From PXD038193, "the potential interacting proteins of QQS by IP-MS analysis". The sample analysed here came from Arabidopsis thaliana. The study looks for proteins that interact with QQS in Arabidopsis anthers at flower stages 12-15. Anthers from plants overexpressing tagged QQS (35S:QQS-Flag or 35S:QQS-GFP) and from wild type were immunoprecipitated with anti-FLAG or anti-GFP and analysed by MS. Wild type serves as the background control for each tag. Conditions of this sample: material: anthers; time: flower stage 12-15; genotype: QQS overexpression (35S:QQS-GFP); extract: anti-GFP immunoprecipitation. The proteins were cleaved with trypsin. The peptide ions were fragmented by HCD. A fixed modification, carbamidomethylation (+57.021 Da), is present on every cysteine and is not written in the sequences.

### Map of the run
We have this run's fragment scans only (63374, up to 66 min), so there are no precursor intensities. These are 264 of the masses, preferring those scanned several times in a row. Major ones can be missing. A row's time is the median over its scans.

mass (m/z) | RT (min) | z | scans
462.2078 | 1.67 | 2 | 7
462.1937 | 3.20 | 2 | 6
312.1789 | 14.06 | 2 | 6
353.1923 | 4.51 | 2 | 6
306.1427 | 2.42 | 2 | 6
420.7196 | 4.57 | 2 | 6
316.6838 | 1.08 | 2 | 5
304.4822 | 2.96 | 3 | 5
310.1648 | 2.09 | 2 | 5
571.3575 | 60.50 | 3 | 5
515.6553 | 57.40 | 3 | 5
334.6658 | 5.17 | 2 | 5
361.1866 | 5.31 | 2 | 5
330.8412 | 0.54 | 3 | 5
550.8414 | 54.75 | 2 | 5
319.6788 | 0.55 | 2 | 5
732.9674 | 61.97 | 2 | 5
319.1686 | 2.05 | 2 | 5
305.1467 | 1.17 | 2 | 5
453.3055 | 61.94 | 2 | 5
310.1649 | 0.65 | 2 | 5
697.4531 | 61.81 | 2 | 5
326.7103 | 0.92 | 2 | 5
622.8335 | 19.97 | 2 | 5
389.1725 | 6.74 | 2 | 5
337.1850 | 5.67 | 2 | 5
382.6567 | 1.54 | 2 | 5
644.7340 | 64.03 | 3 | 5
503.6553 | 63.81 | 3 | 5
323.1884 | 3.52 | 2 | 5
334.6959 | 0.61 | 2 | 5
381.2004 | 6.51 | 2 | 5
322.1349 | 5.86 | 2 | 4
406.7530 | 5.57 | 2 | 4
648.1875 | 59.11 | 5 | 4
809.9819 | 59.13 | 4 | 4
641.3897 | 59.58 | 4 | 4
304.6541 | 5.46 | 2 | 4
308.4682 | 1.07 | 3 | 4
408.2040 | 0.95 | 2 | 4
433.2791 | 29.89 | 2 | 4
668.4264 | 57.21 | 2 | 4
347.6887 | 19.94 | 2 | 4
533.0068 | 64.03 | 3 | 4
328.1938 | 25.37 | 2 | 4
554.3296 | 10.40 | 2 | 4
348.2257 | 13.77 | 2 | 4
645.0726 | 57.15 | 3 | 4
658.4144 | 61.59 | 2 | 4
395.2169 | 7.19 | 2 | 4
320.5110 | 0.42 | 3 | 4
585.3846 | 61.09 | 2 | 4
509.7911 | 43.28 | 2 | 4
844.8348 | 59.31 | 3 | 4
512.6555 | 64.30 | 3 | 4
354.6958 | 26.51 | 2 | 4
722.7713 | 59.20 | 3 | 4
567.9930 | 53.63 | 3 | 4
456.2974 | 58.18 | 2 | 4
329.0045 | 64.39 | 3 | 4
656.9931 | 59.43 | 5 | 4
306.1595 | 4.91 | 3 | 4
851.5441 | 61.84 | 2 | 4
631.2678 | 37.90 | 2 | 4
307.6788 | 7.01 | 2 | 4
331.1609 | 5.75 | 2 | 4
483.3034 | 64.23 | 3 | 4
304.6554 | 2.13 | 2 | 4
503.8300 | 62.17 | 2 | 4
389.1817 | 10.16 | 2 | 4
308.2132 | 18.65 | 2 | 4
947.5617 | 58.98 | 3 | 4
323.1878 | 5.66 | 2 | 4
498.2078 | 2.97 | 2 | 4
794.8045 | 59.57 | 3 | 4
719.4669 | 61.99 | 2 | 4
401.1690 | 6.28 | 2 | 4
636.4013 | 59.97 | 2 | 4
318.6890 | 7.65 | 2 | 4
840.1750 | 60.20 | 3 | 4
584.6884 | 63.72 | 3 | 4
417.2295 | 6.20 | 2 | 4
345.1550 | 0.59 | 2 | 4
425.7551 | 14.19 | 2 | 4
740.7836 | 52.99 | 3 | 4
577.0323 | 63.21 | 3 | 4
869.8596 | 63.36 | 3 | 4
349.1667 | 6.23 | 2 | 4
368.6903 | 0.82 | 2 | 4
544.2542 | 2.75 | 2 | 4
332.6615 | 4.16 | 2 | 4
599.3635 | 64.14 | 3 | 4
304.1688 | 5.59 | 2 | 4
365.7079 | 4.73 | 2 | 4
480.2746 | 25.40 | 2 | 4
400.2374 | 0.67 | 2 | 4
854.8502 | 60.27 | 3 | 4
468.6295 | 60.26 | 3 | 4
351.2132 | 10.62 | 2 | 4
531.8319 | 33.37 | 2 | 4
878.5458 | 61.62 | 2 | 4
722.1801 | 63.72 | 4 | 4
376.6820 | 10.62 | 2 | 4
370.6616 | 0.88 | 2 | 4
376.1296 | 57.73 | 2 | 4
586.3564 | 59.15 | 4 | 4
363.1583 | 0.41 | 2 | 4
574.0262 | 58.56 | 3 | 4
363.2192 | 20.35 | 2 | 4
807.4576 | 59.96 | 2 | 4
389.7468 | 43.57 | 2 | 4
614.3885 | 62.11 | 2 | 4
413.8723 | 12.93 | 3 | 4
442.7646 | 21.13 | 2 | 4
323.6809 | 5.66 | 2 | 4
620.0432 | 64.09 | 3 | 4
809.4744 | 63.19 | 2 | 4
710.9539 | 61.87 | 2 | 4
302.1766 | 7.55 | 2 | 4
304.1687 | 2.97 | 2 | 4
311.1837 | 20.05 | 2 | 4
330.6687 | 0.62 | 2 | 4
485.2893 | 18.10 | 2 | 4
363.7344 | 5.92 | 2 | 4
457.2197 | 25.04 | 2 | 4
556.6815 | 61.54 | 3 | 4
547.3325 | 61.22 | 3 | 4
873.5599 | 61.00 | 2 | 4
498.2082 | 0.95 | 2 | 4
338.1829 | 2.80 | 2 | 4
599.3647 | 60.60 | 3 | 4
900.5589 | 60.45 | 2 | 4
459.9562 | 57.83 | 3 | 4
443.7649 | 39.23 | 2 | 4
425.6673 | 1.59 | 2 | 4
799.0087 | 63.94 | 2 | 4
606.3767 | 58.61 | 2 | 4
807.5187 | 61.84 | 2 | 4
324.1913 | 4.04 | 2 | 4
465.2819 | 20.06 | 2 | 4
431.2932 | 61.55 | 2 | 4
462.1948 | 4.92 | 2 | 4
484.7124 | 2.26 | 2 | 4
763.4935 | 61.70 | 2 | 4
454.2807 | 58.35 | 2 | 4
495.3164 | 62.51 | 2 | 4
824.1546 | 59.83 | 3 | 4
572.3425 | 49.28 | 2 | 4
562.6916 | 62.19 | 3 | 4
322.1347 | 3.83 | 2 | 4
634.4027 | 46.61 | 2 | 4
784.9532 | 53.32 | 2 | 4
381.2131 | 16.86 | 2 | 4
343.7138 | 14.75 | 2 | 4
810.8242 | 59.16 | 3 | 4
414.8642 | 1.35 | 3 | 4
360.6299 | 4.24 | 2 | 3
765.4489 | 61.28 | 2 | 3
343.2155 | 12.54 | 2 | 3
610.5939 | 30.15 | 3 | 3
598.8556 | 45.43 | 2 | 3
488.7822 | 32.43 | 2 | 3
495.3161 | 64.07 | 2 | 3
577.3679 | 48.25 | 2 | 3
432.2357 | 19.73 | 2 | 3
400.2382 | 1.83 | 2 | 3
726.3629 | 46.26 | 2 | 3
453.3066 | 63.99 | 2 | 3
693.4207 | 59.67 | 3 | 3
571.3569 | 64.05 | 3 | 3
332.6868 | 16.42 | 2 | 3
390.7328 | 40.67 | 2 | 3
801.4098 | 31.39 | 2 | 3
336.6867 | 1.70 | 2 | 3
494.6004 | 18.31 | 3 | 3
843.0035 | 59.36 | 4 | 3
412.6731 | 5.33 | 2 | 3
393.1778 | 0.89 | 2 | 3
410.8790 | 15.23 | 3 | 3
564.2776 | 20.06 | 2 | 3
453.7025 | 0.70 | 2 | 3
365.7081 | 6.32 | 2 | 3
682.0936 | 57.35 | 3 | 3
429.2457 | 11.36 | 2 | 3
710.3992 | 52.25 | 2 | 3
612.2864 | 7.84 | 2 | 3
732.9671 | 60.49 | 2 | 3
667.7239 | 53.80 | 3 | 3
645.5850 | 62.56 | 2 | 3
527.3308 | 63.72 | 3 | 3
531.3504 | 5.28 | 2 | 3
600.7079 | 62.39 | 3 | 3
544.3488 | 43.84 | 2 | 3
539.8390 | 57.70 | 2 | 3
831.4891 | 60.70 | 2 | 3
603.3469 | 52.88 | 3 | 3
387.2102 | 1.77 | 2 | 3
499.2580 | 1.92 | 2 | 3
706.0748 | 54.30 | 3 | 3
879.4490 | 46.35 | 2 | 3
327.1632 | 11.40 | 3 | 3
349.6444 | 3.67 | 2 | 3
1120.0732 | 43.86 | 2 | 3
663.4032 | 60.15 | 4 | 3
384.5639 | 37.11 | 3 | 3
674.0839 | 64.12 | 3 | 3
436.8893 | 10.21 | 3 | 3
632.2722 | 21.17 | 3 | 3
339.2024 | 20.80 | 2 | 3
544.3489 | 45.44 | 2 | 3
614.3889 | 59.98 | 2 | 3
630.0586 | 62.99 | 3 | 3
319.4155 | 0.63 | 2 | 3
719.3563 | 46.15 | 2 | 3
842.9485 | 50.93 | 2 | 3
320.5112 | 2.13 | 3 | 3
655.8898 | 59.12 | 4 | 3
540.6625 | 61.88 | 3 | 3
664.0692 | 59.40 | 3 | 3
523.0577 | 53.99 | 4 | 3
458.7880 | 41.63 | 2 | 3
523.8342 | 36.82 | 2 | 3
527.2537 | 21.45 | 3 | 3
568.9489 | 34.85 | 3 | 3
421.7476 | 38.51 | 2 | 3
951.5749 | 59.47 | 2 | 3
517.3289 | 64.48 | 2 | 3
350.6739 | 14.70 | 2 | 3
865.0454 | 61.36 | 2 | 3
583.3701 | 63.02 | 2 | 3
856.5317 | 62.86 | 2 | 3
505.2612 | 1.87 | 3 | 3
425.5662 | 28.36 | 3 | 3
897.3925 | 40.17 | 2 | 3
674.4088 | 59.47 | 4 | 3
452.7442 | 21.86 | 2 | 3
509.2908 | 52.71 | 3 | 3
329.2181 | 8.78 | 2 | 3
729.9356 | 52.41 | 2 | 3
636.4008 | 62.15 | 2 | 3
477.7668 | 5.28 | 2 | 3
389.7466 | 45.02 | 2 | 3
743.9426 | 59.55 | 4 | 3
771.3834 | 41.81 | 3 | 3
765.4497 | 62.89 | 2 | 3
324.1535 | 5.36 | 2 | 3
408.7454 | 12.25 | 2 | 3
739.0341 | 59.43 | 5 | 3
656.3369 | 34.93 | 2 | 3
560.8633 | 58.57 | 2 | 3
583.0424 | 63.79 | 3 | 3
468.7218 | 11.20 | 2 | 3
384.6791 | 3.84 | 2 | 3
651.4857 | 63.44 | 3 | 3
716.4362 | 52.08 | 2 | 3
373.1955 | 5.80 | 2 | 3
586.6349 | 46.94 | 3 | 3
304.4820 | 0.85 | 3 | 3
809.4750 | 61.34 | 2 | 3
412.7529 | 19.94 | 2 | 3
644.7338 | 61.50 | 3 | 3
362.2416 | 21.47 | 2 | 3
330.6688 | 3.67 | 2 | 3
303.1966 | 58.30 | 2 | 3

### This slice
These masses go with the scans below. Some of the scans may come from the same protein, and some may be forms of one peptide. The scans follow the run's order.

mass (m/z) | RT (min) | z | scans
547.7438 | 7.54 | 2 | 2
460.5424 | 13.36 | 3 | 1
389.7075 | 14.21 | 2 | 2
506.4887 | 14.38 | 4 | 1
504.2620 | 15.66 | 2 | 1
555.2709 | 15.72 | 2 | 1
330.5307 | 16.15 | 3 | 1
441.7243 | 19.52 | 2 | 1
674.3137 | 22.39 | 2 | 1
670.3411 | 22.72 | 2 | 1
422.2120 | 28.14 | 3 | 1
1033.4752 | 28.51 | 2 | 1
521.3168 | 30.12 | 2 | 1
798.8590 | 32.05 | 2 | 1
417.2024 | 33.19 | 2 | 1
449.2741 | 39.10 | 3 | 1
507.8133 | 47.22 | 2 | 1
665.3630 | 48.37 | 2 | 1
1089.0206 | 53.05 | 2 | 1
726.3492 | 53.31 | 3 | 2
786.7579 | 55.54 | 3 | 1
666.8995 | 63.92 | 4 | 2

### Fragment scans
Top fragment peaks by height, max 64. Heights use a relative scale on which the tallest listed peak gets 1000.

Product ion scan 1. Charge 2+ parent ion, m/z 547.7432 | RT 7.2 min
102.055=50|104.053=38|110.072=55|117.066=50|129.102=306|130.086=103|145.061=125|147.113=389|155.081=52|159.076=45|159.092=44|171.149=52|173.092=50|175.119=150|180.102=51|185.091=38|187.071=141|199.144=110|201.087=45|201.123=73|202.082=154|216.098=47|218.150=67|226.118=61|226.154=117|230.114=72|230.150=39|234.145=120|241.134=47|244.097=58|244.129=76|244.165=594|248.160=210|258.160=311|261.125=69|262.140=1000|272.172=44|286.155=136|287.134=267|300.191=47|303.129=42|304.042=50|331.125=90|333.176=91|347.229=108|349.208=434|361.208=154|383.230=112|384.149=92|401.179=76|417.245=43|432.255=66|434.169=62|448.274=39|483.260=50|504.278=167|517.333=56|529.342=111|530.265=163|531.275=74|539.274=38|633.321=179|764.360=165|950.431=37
Leading candidate: SGGEMESAQAK
Est. probability: 0.99
Other candidates: -
Source protein: ATP-citrate synthase beta chain protein 2 (ACLB-2, Q9FGX1) (or a close relative)
Ion assignments: 147.113 [y1] | 218.150 [y2] | 417.245 [y4] | 504.278 [y5] | 633.321 [y6] | 764.360 [y7] | 950.431 [y9] | 145.061 [b2] | 202.082 [b3] | 331.125 [b4] | 129.102 [y1-H2O] | 130.086 [y1-NH3] | 201.123 [y2-NH3] | 244.129 [y5-NH3^2] | 117.066 [a2] | 303.129 [a4] | 287.134 [internal SAQ] | 102.055 [immonium E] | 104.053 [immonium M]

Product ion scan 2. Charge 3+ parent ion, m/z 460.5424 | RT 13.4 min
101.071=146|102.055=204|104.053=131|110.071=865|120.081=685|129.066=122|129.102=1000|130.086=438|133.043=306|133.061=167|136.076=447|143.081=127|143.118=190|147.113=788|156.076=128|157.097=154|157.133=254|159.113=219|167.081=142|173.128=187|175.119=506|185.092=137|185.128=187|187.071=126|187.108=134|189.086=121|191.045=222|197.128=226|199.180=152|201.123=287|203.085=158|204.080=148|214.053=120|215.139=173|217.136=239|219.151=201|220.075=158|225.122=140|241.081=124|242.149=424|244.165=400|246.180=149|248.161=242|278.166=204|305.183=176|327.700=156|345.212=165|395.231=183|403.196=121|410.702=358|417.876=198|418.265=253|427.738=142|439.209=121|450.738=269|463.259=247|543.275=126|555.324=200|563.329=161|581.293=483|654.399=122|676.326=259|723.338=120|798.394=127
Leading candidate: M[Oxidation]M[Oxidation]CAAEVHLGTK
Est. probability: 0.99
Other candidates: -
Source protein: Small ribosomal subunit protein uS2z (RPSaA, Q08682)
Ion assignments: 147.113 [y1] | 248.161 [y2] | 305.183 [y3] | 418.265 [y4] | 555.324 [y5] | 278.166 [y5^2] | 654.399 [y6] | 327.700 [y6^2] | 427.738 [y8^2] | 463.259 [y9^2] | 543.275 [y10^2] | 129.102 [y1-H2O] | 130.086 [y1-NH3] | 201.123 [y4-NH3^2] | 439.209 [prec-CH4SO^3] | 102.055 [immonium E] | 104.053 [immonium M] | 110.071 [immonium H] | 133.043 [immonium C(cam)]

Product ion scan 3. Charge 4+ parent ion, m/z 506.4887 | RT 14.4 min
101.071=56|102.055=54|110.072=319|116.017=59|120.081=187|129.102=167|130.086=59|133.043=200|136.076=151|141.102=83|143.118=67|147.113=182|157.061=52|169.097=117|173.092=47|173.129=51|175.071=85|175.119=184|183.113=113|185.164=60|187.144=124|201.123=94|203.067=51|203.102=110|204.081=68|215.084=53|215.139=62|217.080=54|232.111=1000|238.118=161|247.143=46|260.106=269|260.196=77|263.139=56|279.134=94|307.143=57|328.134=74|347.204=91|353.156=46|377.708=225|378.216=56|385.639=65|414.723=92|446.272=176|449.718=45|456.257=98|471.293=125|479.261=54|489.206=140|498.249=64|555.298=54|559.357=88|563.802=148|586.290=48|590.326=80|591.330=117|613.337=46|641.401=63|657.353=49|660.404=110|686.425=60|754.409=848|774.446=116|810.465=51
Leading candidate: CADHGPCVSGAHNTIVTAR
Est. probability: 0.99
Other candidates: -
Source protein: ATP-citrate synthase beta chain protein 2 (ACLB-2, Q9FGX1) (or a close relative)
Ion assignments: 175.119 [y1] | 347.204 [y3] | 446.272 [y4] | 559.357 [y5] | 660.404 [y6] | 774.446 [y7] | 456.257 [y8^2] | 563.802 [y11^2] | 613.337 [y12^2] | 133.043 [a1] | 204.081 [a2] | 353.156 [internal HNT] | 110.072 [immonium H]

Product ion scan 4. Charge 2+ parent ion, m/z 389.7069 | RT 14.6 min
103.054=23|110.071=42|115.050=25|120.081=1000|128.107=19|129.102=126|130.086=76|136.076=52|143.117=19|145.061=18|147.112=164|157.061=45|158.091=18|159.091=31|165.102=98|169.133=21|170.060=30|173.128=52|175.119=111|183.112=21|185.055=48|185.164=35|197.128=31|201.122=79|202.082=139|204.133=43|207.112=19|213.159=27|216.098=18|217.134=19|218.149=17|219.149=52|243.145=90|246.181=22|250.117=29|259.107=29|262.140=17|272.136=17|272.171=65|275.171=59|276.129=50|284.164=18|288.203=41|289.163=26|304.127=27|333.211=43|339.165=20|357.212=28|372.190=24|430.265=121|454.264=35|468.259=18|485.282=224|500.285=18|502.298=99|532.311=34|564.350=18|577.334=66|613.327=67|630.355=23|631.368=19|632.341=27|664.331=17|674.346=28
Leading candidate: SNFPSVK
Est. probability: 0.99
Other candidates: -
Source protein: ATP-citrate synthase beta chain protein 2 (ACLB-2, Q9FGX1)
Ion assignments: 147.112 [y1] | 246.181 [y2] | 333.211 [y3] | 430.265 [y4] | 577.334 [y5] | 202.082 [b2] | 129.102 [y1-H2O] | 130.086 [y1-NH3] | 674.346 [y6-NH3] | 185.055 [b2-NH3] | 120.081 [immonium F]

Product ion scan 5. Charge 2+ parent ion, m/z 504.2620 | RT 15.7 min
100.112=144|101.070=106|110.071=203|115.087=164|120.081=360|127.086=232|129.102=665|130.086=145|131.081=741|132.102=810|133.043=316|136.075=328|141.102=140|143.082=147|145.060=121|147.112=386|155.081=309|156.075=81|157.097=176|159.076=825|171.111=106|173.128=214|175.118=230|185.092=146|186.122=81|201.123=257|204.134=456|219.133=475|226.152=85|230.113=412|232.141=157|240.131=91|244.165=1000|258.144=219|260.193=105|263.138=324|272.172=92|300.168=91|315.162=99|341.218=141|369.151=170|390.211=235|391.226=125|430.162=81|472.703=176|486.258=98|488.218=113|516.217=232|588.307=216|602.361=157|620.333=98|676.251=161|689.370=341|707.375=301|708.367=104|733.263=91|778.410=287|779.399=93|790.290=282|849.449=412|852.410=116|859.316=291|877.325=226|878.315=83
Leading candidate: SAAASSMAALK
Est. probability: 0.99
Other candidates: -
Source protein: ATP-citrate synthase beta chain protein 2 (ACLB-2, Q9FGX1) (or a close relative)
Ion assignments: 147.112 [y1] | 260.193 [y2] | 707.375 [y7] | 778.410 [y8] | 849.449 [y9] | 159.076 [b2] | 230.113 [b3] | 129.102 [y1-H2O] | 130.086 [y1-NH3] | 689.370 [y7-H2O] | 131.081 [a2]

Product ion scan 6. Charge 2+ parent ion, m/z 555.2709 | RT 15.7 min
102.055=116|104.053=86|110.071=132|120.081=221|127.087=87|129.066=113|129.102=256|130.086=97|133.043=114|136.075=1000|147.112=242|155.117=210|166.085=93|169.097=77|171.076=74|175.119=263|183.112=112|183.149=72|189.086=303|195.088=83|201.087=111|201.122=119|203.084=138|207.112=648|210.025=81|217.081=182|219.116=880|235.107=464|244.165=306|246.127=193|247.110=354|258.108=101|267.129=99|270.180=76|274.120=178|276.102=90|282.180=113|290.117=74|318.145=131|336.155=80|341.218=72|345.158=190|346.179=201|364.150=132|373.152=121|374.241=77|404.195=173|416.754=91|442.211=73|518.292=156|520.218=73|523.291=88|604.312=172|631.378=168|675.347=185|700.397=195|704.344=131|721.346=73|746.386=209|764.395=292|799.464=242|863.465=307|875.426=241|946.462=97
Leading candidate: YAEAASLCPK
Est. probability: 0.99
Other candidates: -
Source protein: Vacuolar protein sorting-associated protein 41 homolog (VPS41, P93043)
Ion assignments: 147.112 [y1] | 244.165 [y2] | 404.195 [y3] | 604.312 [y5] | 675.347 [y6] | 746.386 [y7] | 875.426 [y8] | 946.462 [y9] | 235.107 [b2] | 364.150 [b3] | 129.102 [y1-H2O] | 130.086 [y1-NH3] | 207.112 [a2] | 336.155 [a3] | 102.055 [immonium E] | 133.043 [immonium C(cam)] | 136.075 [immonium Y]

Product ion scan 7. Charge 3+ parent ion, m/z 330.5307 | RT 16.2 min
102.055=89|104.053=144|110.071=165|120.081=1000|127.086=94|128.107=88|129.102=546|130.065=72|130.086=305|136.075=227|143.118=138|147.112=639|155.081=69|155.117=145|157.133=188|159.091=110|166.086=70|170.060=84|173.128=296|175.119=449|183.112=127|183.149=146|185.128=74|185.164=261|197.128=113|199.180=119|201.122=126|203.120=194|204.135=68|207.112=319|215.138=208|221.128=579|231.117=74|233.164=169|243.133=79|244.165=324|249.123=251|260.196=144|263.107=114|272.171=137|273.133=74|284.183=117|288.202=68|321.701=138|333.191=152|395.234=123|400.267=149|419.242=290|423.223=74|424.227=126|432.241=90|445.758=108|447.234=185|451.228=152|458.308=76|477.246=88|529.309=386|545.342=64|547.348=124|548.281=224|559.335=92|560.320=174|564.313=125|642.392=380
Leading candidate: VTFIEKPR
Est. probability: 0.99
Other candidates: -
Source protein: Vacuolar protein sorting-associated protein 41 homolog (VPS41, P93043)
Ion assignments: 175.119 [y1] | 272.171 [y2] | 400.267 [y3] | 529.309 [y4] | 642.392 [y5] | 321.701 [y5^2] | 395.234 [y6^2] | 445.758 [y7^2] | 201.122 [b2] | 183.112 [b2-H2O] | 173.128 [a2] | 102.055 [immonium E] | 120.081 [immonium F]

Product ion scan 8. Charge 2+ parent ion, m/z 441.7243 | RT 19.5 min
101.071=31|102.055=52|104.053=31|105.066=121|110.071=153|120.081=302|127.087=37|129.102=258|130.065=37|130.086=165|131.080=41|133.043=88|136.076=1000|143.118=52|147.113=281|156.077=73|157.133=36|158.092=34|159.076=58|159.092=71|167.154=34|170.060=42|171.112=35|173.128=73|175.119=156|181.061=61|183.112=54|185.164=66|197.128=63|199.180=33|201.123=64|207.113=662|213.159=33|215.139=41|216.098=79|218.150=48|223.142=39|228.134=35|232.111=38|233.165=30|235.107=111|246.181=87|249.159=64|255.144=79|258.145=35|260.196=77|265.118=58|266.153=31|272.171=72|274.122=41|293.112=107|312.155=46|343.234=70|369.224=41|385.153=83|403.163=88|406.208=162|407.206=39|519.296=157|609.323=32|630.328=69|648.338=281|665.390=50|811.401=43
Leading candidate: AYELCVK
Est. probability: 0.99
Other candidates: -
Source protein: Vacuolar protein sorting-associated protein 41 homolog (VPS41, P93043)
Ion assignments: 147.113 [y1] | 246.181 [y2] | 406.208 [y3] | 519.296 [y4] | 648.338 [y5] | 811.401 [y6] | 235.107 [b2] | 129.102 [y1-H2O] | 130.086 [y1-NH3] | 630.328 [y5-H2O] | 207.113 [a2] | 265.118 [internal YE-CO] | 274.122 [internal LC] | 293.112 [internal YE] | 385.153 [internal ELC-H2O] | 403.163 [internal ELC] | 102.055 [immonium E] | 133.043 [immonium C(cam)] | 136.076 [immonium Y]

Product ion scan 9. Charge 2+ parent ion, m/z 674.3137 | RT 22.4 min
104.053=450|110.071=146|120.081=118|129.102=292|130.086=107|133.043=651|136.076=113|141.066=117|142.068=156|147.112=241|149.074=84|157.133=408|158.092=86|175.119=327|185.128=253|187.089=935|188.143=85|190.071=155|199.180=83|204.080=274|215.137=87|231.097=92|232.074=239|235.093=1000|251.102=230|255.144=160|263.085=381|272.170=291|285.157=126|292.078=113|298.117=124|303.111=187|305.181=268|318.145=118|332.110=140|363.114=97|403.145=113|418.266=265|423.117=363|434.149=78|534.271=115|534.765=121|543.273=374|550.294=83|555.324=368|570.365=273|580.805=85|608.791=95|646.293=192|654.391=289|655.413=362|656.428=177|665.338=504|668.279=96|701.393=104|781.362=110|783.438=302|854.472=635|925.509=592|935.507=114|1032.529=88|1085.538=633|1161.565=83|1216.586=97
Against scan 2, this peptide measures about 31.99 Da lighter. Recurring here: that scan's y1, y3, y4, y5, y6 and y10^2.
Leading candidate: MMCAAEVHLGTK
Est. probability: 0.99
Other candidates: -
Source protein: Small ribosomal subunit protein uS2z (RPSaA, Q08682)
Ion assignments: 147.112 [y1] | 305.181 [y3] | 418.266 [y4] | 555.324 [y5] | 654.391 [y6] | 783.438 [y7] | 854.472 [y8] | 925.509 [y9] | 1085.538 [y10] | 543.273 [y10^2] | 1216.586 [y11] | 608.791 [y11^2] | 263.085 [b2] | 423.117 [b3] | 129.102 [y1-H2O] | 130.086 [y1-NH3] | 534.271 [y10-H2O^2] | 534.765 [y10-NH3^2] | 235.093 [a2] | 204.080 [internal CA-CO] | 232.074 [internal CA] | 292.078 [internal MC] | 303.111 [internal CAA] | 363.114 [internal MCA] | 434.149 [internal MCAA] | 104.053 [immonium M] | 110.071 [immonium H] | 133.043 [immonium C(cam)]

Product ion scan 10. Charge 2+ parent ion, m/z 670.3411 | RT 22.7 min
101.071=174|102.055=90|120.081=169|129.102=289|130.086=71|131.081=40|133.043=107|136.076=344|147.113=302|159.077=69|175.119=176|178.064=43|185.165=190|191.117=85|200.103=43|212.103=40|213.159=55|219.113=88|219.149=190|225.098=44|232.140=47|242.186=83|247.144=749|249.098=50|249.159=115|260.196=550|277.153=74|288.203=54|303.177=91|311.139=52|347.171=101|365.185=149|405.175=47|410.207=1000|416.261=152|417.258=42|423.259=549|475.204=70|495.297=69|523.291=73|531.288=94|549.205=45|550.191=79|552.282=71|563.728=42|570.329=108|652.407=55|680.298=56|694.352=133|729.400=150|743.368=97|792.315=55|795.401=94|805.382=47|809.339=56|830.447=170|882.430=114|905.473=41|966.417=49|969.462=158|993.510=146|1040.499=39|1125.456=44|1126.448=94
Leading candidate: FAQYTGANAIAGR
Est. probability: 0.99
Other candidates: -
Source protein: Small ribosomal subunit protein uS2z (RPSaA, Q08682)
Ion assignments: 175.119 [y1] | 232.140 [y2] | 303.177 [y3] | 416.261 [y4] | 729.400 [y8] | 830.447 [y9] | 993.510 [y10] | 219.113 [b2] | 347.171 [b3] | 552.282 [y11-H2O^2] | 191.117 [a2] | 101.071 [immonium Q] | 120.081 [immonium F] | 136.076 [immonium Y]
Another precursor seems to contribute: QHEGDLEASASSTYDLQR (3+, m/z 669.64): 531.288 [y4] | 680.298 [b6] | 694.352 [y5] | 795.401 [y6] | 809.339 [b7] | 882.430 [y7] | 969.462 [y8] | 1040.499 [y9]

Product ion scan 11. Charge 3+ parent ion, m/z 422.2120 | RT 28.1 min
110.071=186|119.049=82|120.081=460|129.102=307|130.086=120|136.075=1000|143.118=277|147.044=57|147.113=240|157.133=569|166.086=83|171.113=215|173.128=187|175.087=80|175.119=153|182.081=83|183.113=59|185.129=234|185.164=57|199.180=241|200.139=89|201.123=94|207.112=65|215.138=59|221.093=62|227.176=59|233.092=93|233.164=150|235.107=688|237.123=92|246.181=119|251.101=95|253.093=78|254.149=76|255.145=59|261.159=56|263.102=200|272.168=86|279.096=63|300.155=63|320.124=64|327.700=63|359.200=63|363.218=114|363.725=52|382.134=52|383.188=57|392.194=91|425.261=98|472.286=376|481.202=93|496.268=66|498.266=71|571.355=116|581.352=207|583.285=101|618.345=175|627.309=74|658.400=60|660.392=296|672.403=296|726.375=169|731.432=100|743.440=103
Leading candidate: YDFIVEHDVK
Est. probability: 0.99
Other candidates: -
Source protein: Trafficking protein particle complex subunit 13 (AN1_LOCUS11328, A0A654F2Y3)
Ion assignments: 147.113 [y1] | 246.181 [y2] | 498.266 [y4] | 627.309 [y5] | 726.375 [y6] | 279.096 [b2] | 129.102 [y1-H2O] | 130.086 [y1-NH3] | 251.101 [a2] | 382.134 [internal EHD] | 481.202 [internal VEHD] | 110.071 [immonium H] | 120.081 [immonium F] | 136.075 [immonium Y]

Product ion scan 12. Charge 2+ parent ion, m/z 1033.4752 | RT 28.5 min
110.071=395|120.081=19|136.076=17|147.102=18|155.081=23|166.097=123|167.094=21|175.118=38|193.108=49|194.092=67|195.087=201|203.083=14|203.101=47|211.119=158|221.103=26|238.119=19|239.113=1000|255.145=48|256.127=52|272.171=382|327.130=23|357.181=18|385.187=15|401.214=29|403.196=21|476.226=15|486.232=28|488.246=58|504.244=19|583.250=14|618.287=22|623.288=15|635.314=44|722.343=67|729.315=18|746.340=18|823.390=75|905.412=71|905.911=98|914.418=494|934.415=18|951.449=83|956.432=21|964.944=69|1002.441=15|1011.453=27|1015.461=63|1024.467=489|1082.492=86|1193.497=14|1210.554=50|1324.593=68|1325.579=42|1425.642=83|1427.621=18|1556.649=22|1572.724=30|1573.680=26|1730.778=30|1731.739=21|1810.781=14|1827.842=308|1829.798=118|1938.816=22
Leading candidate: HTPGTFTNQMQTSFSEPR
Est. probability: 0.99
Other candidates: -
Source protein: Small ribosomal subunit protein uS2z (RPSaA, Q08682) (or a close relative)
Ion assignments: 175.118 [y1] | 272.171 [y2] | 401.214 [y3] | 488.246 [y4] | 635.314 [y5] | 722.343 [y6] | 823.390 [y7] | 951.449 [y8] | 1082.492 [y9] | 1210.554 [y10] | 1324.593 [y11] | 1425.642 [y12] | 1730.778 [y15] | 1827.842 [y16] | 914.418 [y16^2] | 964.944 [y17^2] | 239.113 [b2] | 255.145 [y2-NH3] | 618.287 [y5-NH3] | 905.412 [y16-H2O^2] | 905.911 [y16-NH3^2] | 956.432 [y17-NH3^2] | 221.103 [b2-H2O] | 476.226 [b5-H2O] | 623.288 [b6-H2O] | 211.119 [a2] | 1024.467 [prec-H2O^2] | 155.081 [internal PG] | 238.119 [internal TPG-H2O] | 256.127 [internal TPG] | 403.196 [internal PGTF] | 504.244 [internal PGTFT] | 110.071 [immonium H] | 120.081 [immonium F]

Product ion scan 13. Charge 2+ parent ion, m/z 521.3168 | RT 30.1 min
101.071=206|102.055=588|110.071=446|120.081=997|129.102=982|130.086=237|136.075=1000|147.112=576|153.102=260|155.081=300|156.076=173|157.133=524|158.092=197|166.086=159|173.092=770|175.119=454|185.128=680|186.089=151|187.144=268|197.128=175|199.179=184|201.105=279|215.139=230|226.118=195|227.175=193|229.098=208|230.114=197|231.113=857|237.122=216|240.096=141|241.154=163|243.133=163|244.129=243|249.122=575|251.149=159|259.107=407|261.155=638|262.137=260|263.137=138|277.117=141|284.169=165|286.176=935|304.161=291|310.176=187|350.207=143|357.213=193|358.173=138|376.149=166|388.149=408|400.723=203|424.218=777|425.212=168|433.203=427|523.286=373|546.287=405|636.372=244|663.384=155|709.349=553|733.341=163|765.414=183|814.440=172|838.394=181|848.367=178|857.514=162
Leading candidate: LANEVLGVVK
Est. probability: 0.25
Other candidates: other (prob. 0.75)
Source protein: Alpha/beta-Hydrolases superfamily protein (At4g25770, F4JTD8), if the peptide is right
Ion assignments: 147.112 [y1] | 857.514 [y8] | 185.128 [b2] | 129.102 [y1-H2O] | 130.086 [y1-NH3] | 157.133 [a2] | 102.055 [immonium E]

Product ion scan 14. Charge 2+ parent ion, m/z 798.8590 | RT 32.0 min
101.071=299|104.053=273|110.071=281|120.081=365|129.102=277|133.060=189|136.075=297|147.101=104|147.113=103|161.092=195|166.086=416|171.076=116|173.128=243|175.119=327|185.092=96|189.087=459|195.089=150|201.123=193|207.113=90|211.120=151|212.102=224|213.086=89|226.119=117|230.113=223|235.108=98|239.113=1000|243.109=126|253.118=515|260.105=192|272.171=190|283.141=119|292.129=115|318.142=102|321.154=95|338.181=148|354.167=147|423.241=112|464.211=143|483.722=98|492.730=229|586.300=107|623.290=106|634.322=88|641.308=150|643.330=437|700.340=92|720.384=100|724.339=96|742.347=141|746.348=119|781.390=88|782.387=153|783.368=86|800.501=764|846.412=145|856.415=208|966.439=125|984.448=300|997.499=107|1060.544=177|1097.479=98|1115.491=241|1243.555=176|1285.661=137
Relative to scan 12, this peptide measures about 469.23 Da lighter. Recurring here: that scan's b2. Shifted by that mass: that scan's y5 to 166.086 (y1 here), y6 to 253.118 (y2 here), y7 to 354.167 (y3 here).
Leading candidate: HTPGTFTNQMQTSF
Est. probability: 0.99
Other candidates: -
Source protein: Small ribosomal subunit protein uS2z (RPSaA, Q08682) (or a close relative)
Ion assignments: 166.086 [y1] | 253.118 [y2] | 354.167 [y3] | 239.113 [b2] | 641.308 [b6] | 742.347 [b7] | 984.448 [b9] | 492.730 [b9^2] | 1115.491 [b10] | 1243.555 [b11] | 235.108 [y2-H2O] | 464.211 [y4-H2O] | 623.290 [b6-H2O] | 724.339 [b7-H2O] | 966.439 [b9-H2O] | 483.722 [b9-H2O^2] | 1097.479 [b10-H2O] | 211.120 [a2] | 101.071 [immonium Q] | 104.053 [immonium M] | 110.071 [immonium H] | 120.081 [immonium F]

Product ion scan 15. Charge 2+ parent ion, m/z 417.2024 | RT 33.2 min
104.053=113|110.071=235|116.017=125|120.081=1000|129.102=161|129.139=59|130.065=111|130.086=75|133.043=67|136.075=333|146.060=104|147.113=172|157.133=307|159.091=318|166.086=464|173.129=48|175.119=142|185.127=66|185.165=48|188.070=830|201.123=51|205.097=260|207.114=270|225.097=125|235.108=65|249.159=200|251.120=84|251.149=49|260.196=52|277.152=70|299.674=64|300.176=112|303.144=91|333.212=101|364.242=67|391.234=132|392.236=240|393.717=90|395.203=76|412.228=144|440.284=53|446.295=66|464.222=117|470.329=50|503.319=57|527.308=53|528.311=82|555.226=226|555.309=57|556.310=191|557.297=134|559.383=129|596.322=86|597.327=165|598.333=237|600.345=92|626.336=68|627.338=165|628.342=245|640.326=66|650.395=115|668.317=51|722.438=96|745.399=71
Leading candidate: HSIGCLF
Est. probability: 0.45
Other candidates: other (prob. 0.55)
Source protein: Small ribosomal subunit protein uS2z (RPSaA, Q08682) (or a close relative), if the peptide is right
Ion assignments: 166.086 [y1] | 225.097 [b2] | 395.203 [b4] | 668.317 [b6] | 640.326 [a6] | 110.071 [immonium H] | 120.081 [immonium F] | 133.043 [immonium C(cam)]

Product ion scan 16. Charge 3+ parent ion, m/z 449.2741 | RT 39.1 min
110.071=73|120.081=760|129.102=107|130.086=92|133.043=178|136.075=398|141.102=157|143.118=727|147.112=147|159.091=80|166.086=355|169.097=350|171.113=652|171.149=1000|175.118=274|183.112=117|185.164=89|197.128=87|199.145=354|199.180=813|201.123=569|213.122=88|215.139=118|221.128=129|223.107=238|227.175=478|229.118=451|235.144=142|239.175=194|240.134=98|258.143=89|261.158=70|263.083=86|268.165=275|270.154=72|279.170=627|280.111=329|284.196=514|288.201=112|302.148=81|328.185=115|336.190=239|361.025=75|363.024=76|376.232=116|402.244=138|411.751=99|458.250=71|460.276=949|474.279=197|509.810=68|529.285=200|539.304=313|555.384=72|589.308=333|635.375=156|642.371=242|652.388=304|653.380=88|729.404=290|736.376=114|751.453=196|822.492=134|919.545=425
Leading candidate: VVEVPAVIHLNR
Est. probability: 0.90
Other candidates: -
Source protein: Trafficking protein particle complex subunit 13 (AN1_LOCUS11328, A0A654F2Y3)
Ion assignments: 175.118 [y1] | 402.244 [y3] | 539.304 [y4] | 270.154 [y4^2] | 652.388 [y5] | 751.453 [y6] | 376.232 [y6^2] | 822.492 [y7] | 411.751 [y7^2] | 919.545 [y8] | 460.276 [y8^2] | 509.810 [y9^2] | 199.145 [b2] | 328.185 [b3] | 171.149 [a2] | 268.165 [internal VPA] | 284.196 [internal AVI] | 110.071 [immonium H]

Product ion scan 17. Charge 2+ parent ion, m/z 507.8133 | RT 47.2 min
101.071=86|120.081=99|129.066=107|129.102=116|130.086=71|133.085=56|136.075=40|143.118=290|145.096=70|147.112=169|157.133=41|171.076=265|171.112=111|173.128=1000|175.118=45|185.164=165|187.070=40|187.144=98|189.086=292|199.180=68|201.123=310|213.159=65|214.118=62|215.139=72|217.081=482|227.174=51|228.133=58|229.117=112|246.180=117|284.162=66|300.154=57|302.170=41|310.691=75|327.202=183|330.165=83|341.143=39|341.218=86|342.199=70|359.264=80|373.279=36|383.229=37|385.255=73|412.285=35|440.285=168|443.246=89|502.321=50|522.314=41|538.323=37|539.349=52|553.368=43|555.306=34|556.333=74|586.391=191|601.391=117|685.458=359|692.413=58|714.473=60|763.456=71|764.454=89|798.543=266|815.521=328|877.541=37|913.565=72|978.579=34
Leading candidate: TDIVNLLVK
Est. probability: 0.99
Other candidates: -
Source protein: Vacuolar protein sorting-associated protein 41 homolog (VPS41, P93043)
Ion assignments: 147.112 [y1] | 246.180 [y2] | 359.264 [y3] | 586.391 [y5] | 685.458 [y6] | 798.543 [y7] | 913.565 [y8] | 217.081 [b2] | 330.165 [b3] | 129.102 [y1-H2O] | 130.086 [y1-NH3] | 189.086 [a2] | 302.170 [a3] | 327.202 [internal IVN] | 341.218 [internal NLL] | 440.285 [internal IVNL]
Another precursor seems to contribute: AVLDAATIAGLHPLR (3+, m/z 506.63): 171.112 [b2] | 175.118 [y1] | 385.255 [y3] | 522.314 [y4] | 692.413 [y6] | 763.456 [y7]

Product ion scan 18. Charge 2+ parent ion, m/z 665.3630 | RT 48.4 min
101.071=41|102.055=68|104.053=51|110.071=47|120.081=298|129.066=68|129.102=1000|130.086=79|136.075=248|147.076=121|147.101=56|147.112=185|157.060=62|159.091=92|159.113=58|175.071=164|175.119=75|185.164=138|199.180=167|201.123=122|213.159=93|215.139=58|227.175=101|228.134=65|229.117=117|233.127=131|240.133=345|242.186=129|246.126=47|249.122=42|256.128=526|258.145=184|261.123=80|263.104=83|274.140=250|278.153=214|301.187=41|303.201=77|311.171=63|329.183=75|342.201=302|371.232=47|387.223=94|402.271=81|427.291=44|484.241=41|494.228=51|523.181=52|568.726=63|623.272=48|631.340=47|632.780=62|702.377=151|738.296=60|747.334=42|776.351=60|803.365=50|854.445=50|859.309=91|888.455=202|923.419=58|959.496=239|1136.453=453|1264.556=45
Leading candidate: GSLIAWANDVGVK
Est. probability: 0.99
Other candidates: -
Source protein: Vacuolar protein sorting-associated protein 41 homolog (VPS41, P93043)
Ion assignments: 147.112 [y1] | 303.201 [y3] | 402.271 [y4] | 631.340 [y6] | 702.377 [y7] | 888.455 [y8] | 959.496 [y9] | 258.145 [b3] | 371.232 [b4] | 129.102 [y1-H2O] | 130.086 [y1-NH3] | 240.133 [b3-H2O] | 159.091 [immonium W]

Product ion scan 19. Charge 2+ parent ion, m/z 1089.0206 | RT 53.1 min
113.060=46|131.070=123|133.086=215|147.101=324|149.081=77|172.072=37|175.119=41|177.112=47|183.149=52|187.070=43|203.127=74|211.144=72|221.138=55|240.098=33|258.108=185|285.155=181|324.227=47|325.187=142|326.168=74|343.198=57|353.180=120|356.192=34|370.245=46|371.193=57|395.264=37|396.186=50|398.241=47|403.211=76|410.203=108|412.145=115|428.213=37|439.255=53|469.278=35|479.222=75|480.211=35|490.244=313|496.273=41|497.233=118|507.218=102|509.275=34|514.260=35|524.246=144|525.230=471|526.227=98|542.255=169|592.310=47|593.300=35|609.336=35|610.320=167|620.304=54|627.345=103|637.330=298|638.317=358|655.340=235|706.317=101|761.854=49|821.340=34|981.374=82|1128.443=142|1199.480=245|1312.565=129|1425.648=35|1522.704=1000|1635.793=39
Leading candidate: EGALGNIPIIAFCDTDSPMR
Est. probability: 0.99
Other candidates: -
Source protein: Small ribosomal subunit protein uS2z (RPSaA, Q08682)
Ion assignments: 175.119 [y1] | 403.211 [y3] | 490.244 [y4] | 706.317 [y6] | 821.340 [y7] | 981.374 [y8] | 1128.443 [y9] | 1199.480 [y10] | 1312.565 [y11] | 1425.648 [y12] | 1522.704 [y13] | 761.854 [y13^2] | 1635.793 [y14] | 187.070 [b2] | 258.108 [b3] | 371.193 [b4] | 428.213 [b5] | 542.255 [b6] | 655.340 [b7] | 240.098 [b3-H2O] | 353.180 [b4-H2O] | 410.203 [b5-H2O] | 524.246 [b6-H2O] | 525.230 [b6-NH3] | 637.330 [b7-H2O] | 638.317 [b7-NH3] | 343.198 [a4] | 514.260 [a6] | 627.345 [a7] | 172.072 [internal GN] | 183.149 [internal IP-CO] | 211.144 [internal IP] | 285.155 [internal LGN] | 324.227 [internal IPI] | 325.187 [internal NIP] | 356.192 [internal ALGN] | 395.264 [internal PIIA] | 398.241 [internal LGNI]

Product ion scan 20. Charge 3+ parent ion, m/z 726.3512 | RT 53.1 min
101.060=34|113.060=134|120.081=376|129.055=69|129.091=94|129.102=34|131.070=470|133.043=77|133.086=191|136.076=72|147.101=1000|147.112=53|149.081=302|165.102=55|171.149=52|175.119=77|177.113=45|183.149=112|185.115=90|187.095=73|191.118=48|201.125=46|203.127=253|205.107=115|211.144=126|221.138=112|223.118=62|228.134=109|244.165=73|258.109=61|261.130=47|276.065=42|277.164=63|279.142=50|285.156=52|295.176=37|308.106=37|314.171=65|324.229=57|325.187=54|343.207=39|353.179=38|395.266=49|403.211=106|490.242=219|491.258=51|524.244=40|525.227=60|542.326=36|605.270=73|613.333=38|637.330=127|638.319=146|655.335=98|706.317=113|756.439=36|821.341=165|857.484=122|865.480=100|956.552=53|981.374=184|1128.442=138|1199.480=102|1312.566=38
Same neutral mass as scan 19, at another charge and at about the same time. Shared peaks include scan 19's y3, y4, y6, y7, y8, y9, y10 and y11.
Leading candidate: EGALGNIPIIAFCDTDSPMR
Est. probability: 0.99
Other candidates: -
Source protein: Small ribosomal subunit protein uS2z (RPSaA, Q08682)
Ion assignments: 175.119 [y1] | 403.211 [y3] | 490.242 [y4] | 605.270 [y5] | 706.317 [y6] | 821.341 [y7] | 981.374 [y8] | 1128.442 [y9] | 1199.480 [y10] | 1312.566 [y11] | 258.109 [b3] | 655.335 [b7] | 865.480 [b9] | 353.179 [b4-H2O] | 524.244 [b6-H2O] | 525.227 [b6-NH3] | 637.330 [b7-H2O] | 638.319 [b7-NH3] | 285.156 [internal LGN] | 324.229 [internal IPI] | 325.187 [internal NIP] | 395.266 [internal PIIA] | 120.081 [immonium F] | 133.043 [immonium C(cam)]

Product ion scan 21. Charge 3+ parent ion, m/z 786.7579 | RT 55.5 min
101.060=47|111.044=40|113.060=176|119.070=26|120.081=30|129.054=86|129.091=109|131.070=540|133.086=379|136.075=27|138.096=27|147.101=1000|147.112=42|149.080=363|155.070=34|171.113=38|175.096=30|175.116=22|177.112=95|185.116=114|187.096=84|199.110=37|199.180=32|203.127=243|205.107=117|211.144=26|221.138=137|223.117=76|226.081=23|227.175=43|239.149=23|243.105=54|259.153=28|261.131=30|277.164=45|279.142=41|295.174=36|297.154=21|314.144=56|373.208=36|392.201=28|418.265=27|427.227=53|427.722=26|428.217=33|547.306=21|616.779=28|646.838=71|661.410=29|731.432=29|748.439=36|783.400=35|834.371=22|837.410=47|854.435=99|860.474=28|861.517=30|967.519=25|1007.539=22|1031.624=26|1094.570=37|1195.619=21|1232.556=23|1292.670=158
Leading candidate: NQALIDAGAIVPTSFEALESAIK
Est. probability: 0.99
Other candidates: -
Source protein: ATP-citrate synthase beta chain protein 2 (ACLB-2, Q9FGX1)
Ion assignments: 147.112 [y1] | 418.265 [y4] | 547.306 [y5] | 731.432 [y7] | 860.474 [y8] | 1007.539 [y9] | 1094.570 [y10] | 1195.619 [y11] | 1292.670 [y12] | 646.838 [y12^2] | 243.105 [b2] | 314.144 [b3] | 427.227 [b4] | 783.400 [b8] | 854.435 [b9] | 967.519 [b10] | 226.081 [b2-NH3] | 837.410 [b9-NH3] | 120.081 [immonium F]

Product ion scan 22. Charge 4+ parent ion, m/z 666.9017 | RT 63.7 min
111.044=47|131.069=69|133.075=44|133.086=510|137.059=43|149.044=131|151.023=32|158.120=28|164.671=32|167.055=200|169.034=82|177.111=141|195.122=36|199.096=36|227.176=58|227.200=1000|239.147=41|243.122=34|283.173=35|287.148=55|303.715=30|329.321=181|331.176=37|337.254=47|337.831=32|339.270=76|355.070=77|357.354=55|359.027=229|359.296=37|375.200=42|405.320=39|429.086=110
Leading candidate: unknown

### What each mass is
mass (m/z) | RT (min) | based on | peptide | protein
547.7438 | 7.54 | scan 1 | SGGEMESAQAK | ACLB-2 (or a close relative)
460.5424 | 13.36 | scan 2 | M[Oxidation]M[Oxidation]CAAEVHLGTK | RPSaA
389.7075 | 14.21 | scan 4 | SNFPSVK | ACLB-2
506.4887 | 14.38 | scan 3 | CADHGPCVSGAHNTIVTAR | ACLB-2 (or a close relative)
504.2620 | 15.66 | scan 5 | SAAASSMAALK | ACLB-2 (or a close relative)
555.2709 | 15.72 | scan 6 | YAEAASLCPK | VPS41
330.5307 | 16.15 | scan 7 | VTFIEKPR | VPS41
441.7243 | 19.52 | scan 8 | AYELCVK | VPS41
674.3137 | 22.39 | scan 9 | MMCAAEVHLGTK | RPSaA
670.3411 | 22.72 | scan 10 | FAQYTGANAIAGR | RPSaA
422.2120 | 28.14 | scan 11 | YDFIVEHDVK | Trafficking protein particle complex subunit 13 (A0A654F2Y3)
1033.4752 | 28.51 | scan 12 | HTPGTFTNQMQTSFSEPR | RPSaA (or a close relative)
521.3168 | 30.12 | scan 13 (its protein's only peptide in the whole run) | LANEVLGVVK (only a guess) | Alpha/beta-Hydrolases superfamily protein (F4JTD8), if the peptide is right (rests on one peptide)
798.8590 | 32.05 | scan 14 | HTPGTFTNQMQTSF | RPSaA (or a close relative)
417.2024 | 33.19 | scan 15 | HSIGCLF (only a guess) | RPSaA (or a close relative), if the peptide is right
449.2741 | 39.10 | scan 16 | VVEVPAVIHLNR | Trafficking protein particle complex subunit 13 (A0A654F2Y3)
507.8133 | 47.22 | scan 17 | TDIVNLLVK | VPS41
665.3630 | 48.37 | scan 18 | GSLIAWANDVGVK | VPS41
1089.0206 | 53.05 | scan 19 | EGALGNIPIIAFCDTDSPMR | RPSaA
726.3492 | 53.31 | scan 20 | EGALGNIPIIAFCDTDSPMR | RPSaA
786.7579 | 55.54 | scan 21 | NQALIDAGAIVPTSFEALESAIK | ACLB-2
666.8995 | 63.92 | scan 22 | unknown | -

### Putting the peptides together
- Scans 1, 3, 4, 5 and 21: 5 peptides of ATP-citrate synthase beta chain protein 2 (ACLB-2, Q9FGX1). These scans cover residues 90-100, 278-311, 410-428 and 509-515 of its 608 residues. 3 of the peptides could also come from a close relative.
- Scans 2, 9, 10, 12, 14, 19 and 20: 5 peptides of Small ribosomal subunit protein uS2z (RPSaA, Q08682). These scans cover residues 21-32, 94-124 and 140-159 of its 298 residues. 2 of the peptides could also come from a close relative. Scan 15 may belong here too.
- Scans 6, 7, 8, 17 and 18: 5 peptides of Vacuolar protein sorting-associated protein 41 homolog (VPS41, P93043). These scans cover residues 197-209, 219-226, 451-460, 700-706 and 823-831 of its 980 residues.
- Scans 11 and 16: 2 peptides of Trafficking protein particle complex subunit 13 (AN1_LOCUS11328, A0A654F2Y3). These scans cover residues 154-163 and 361-372 of its 468 residues.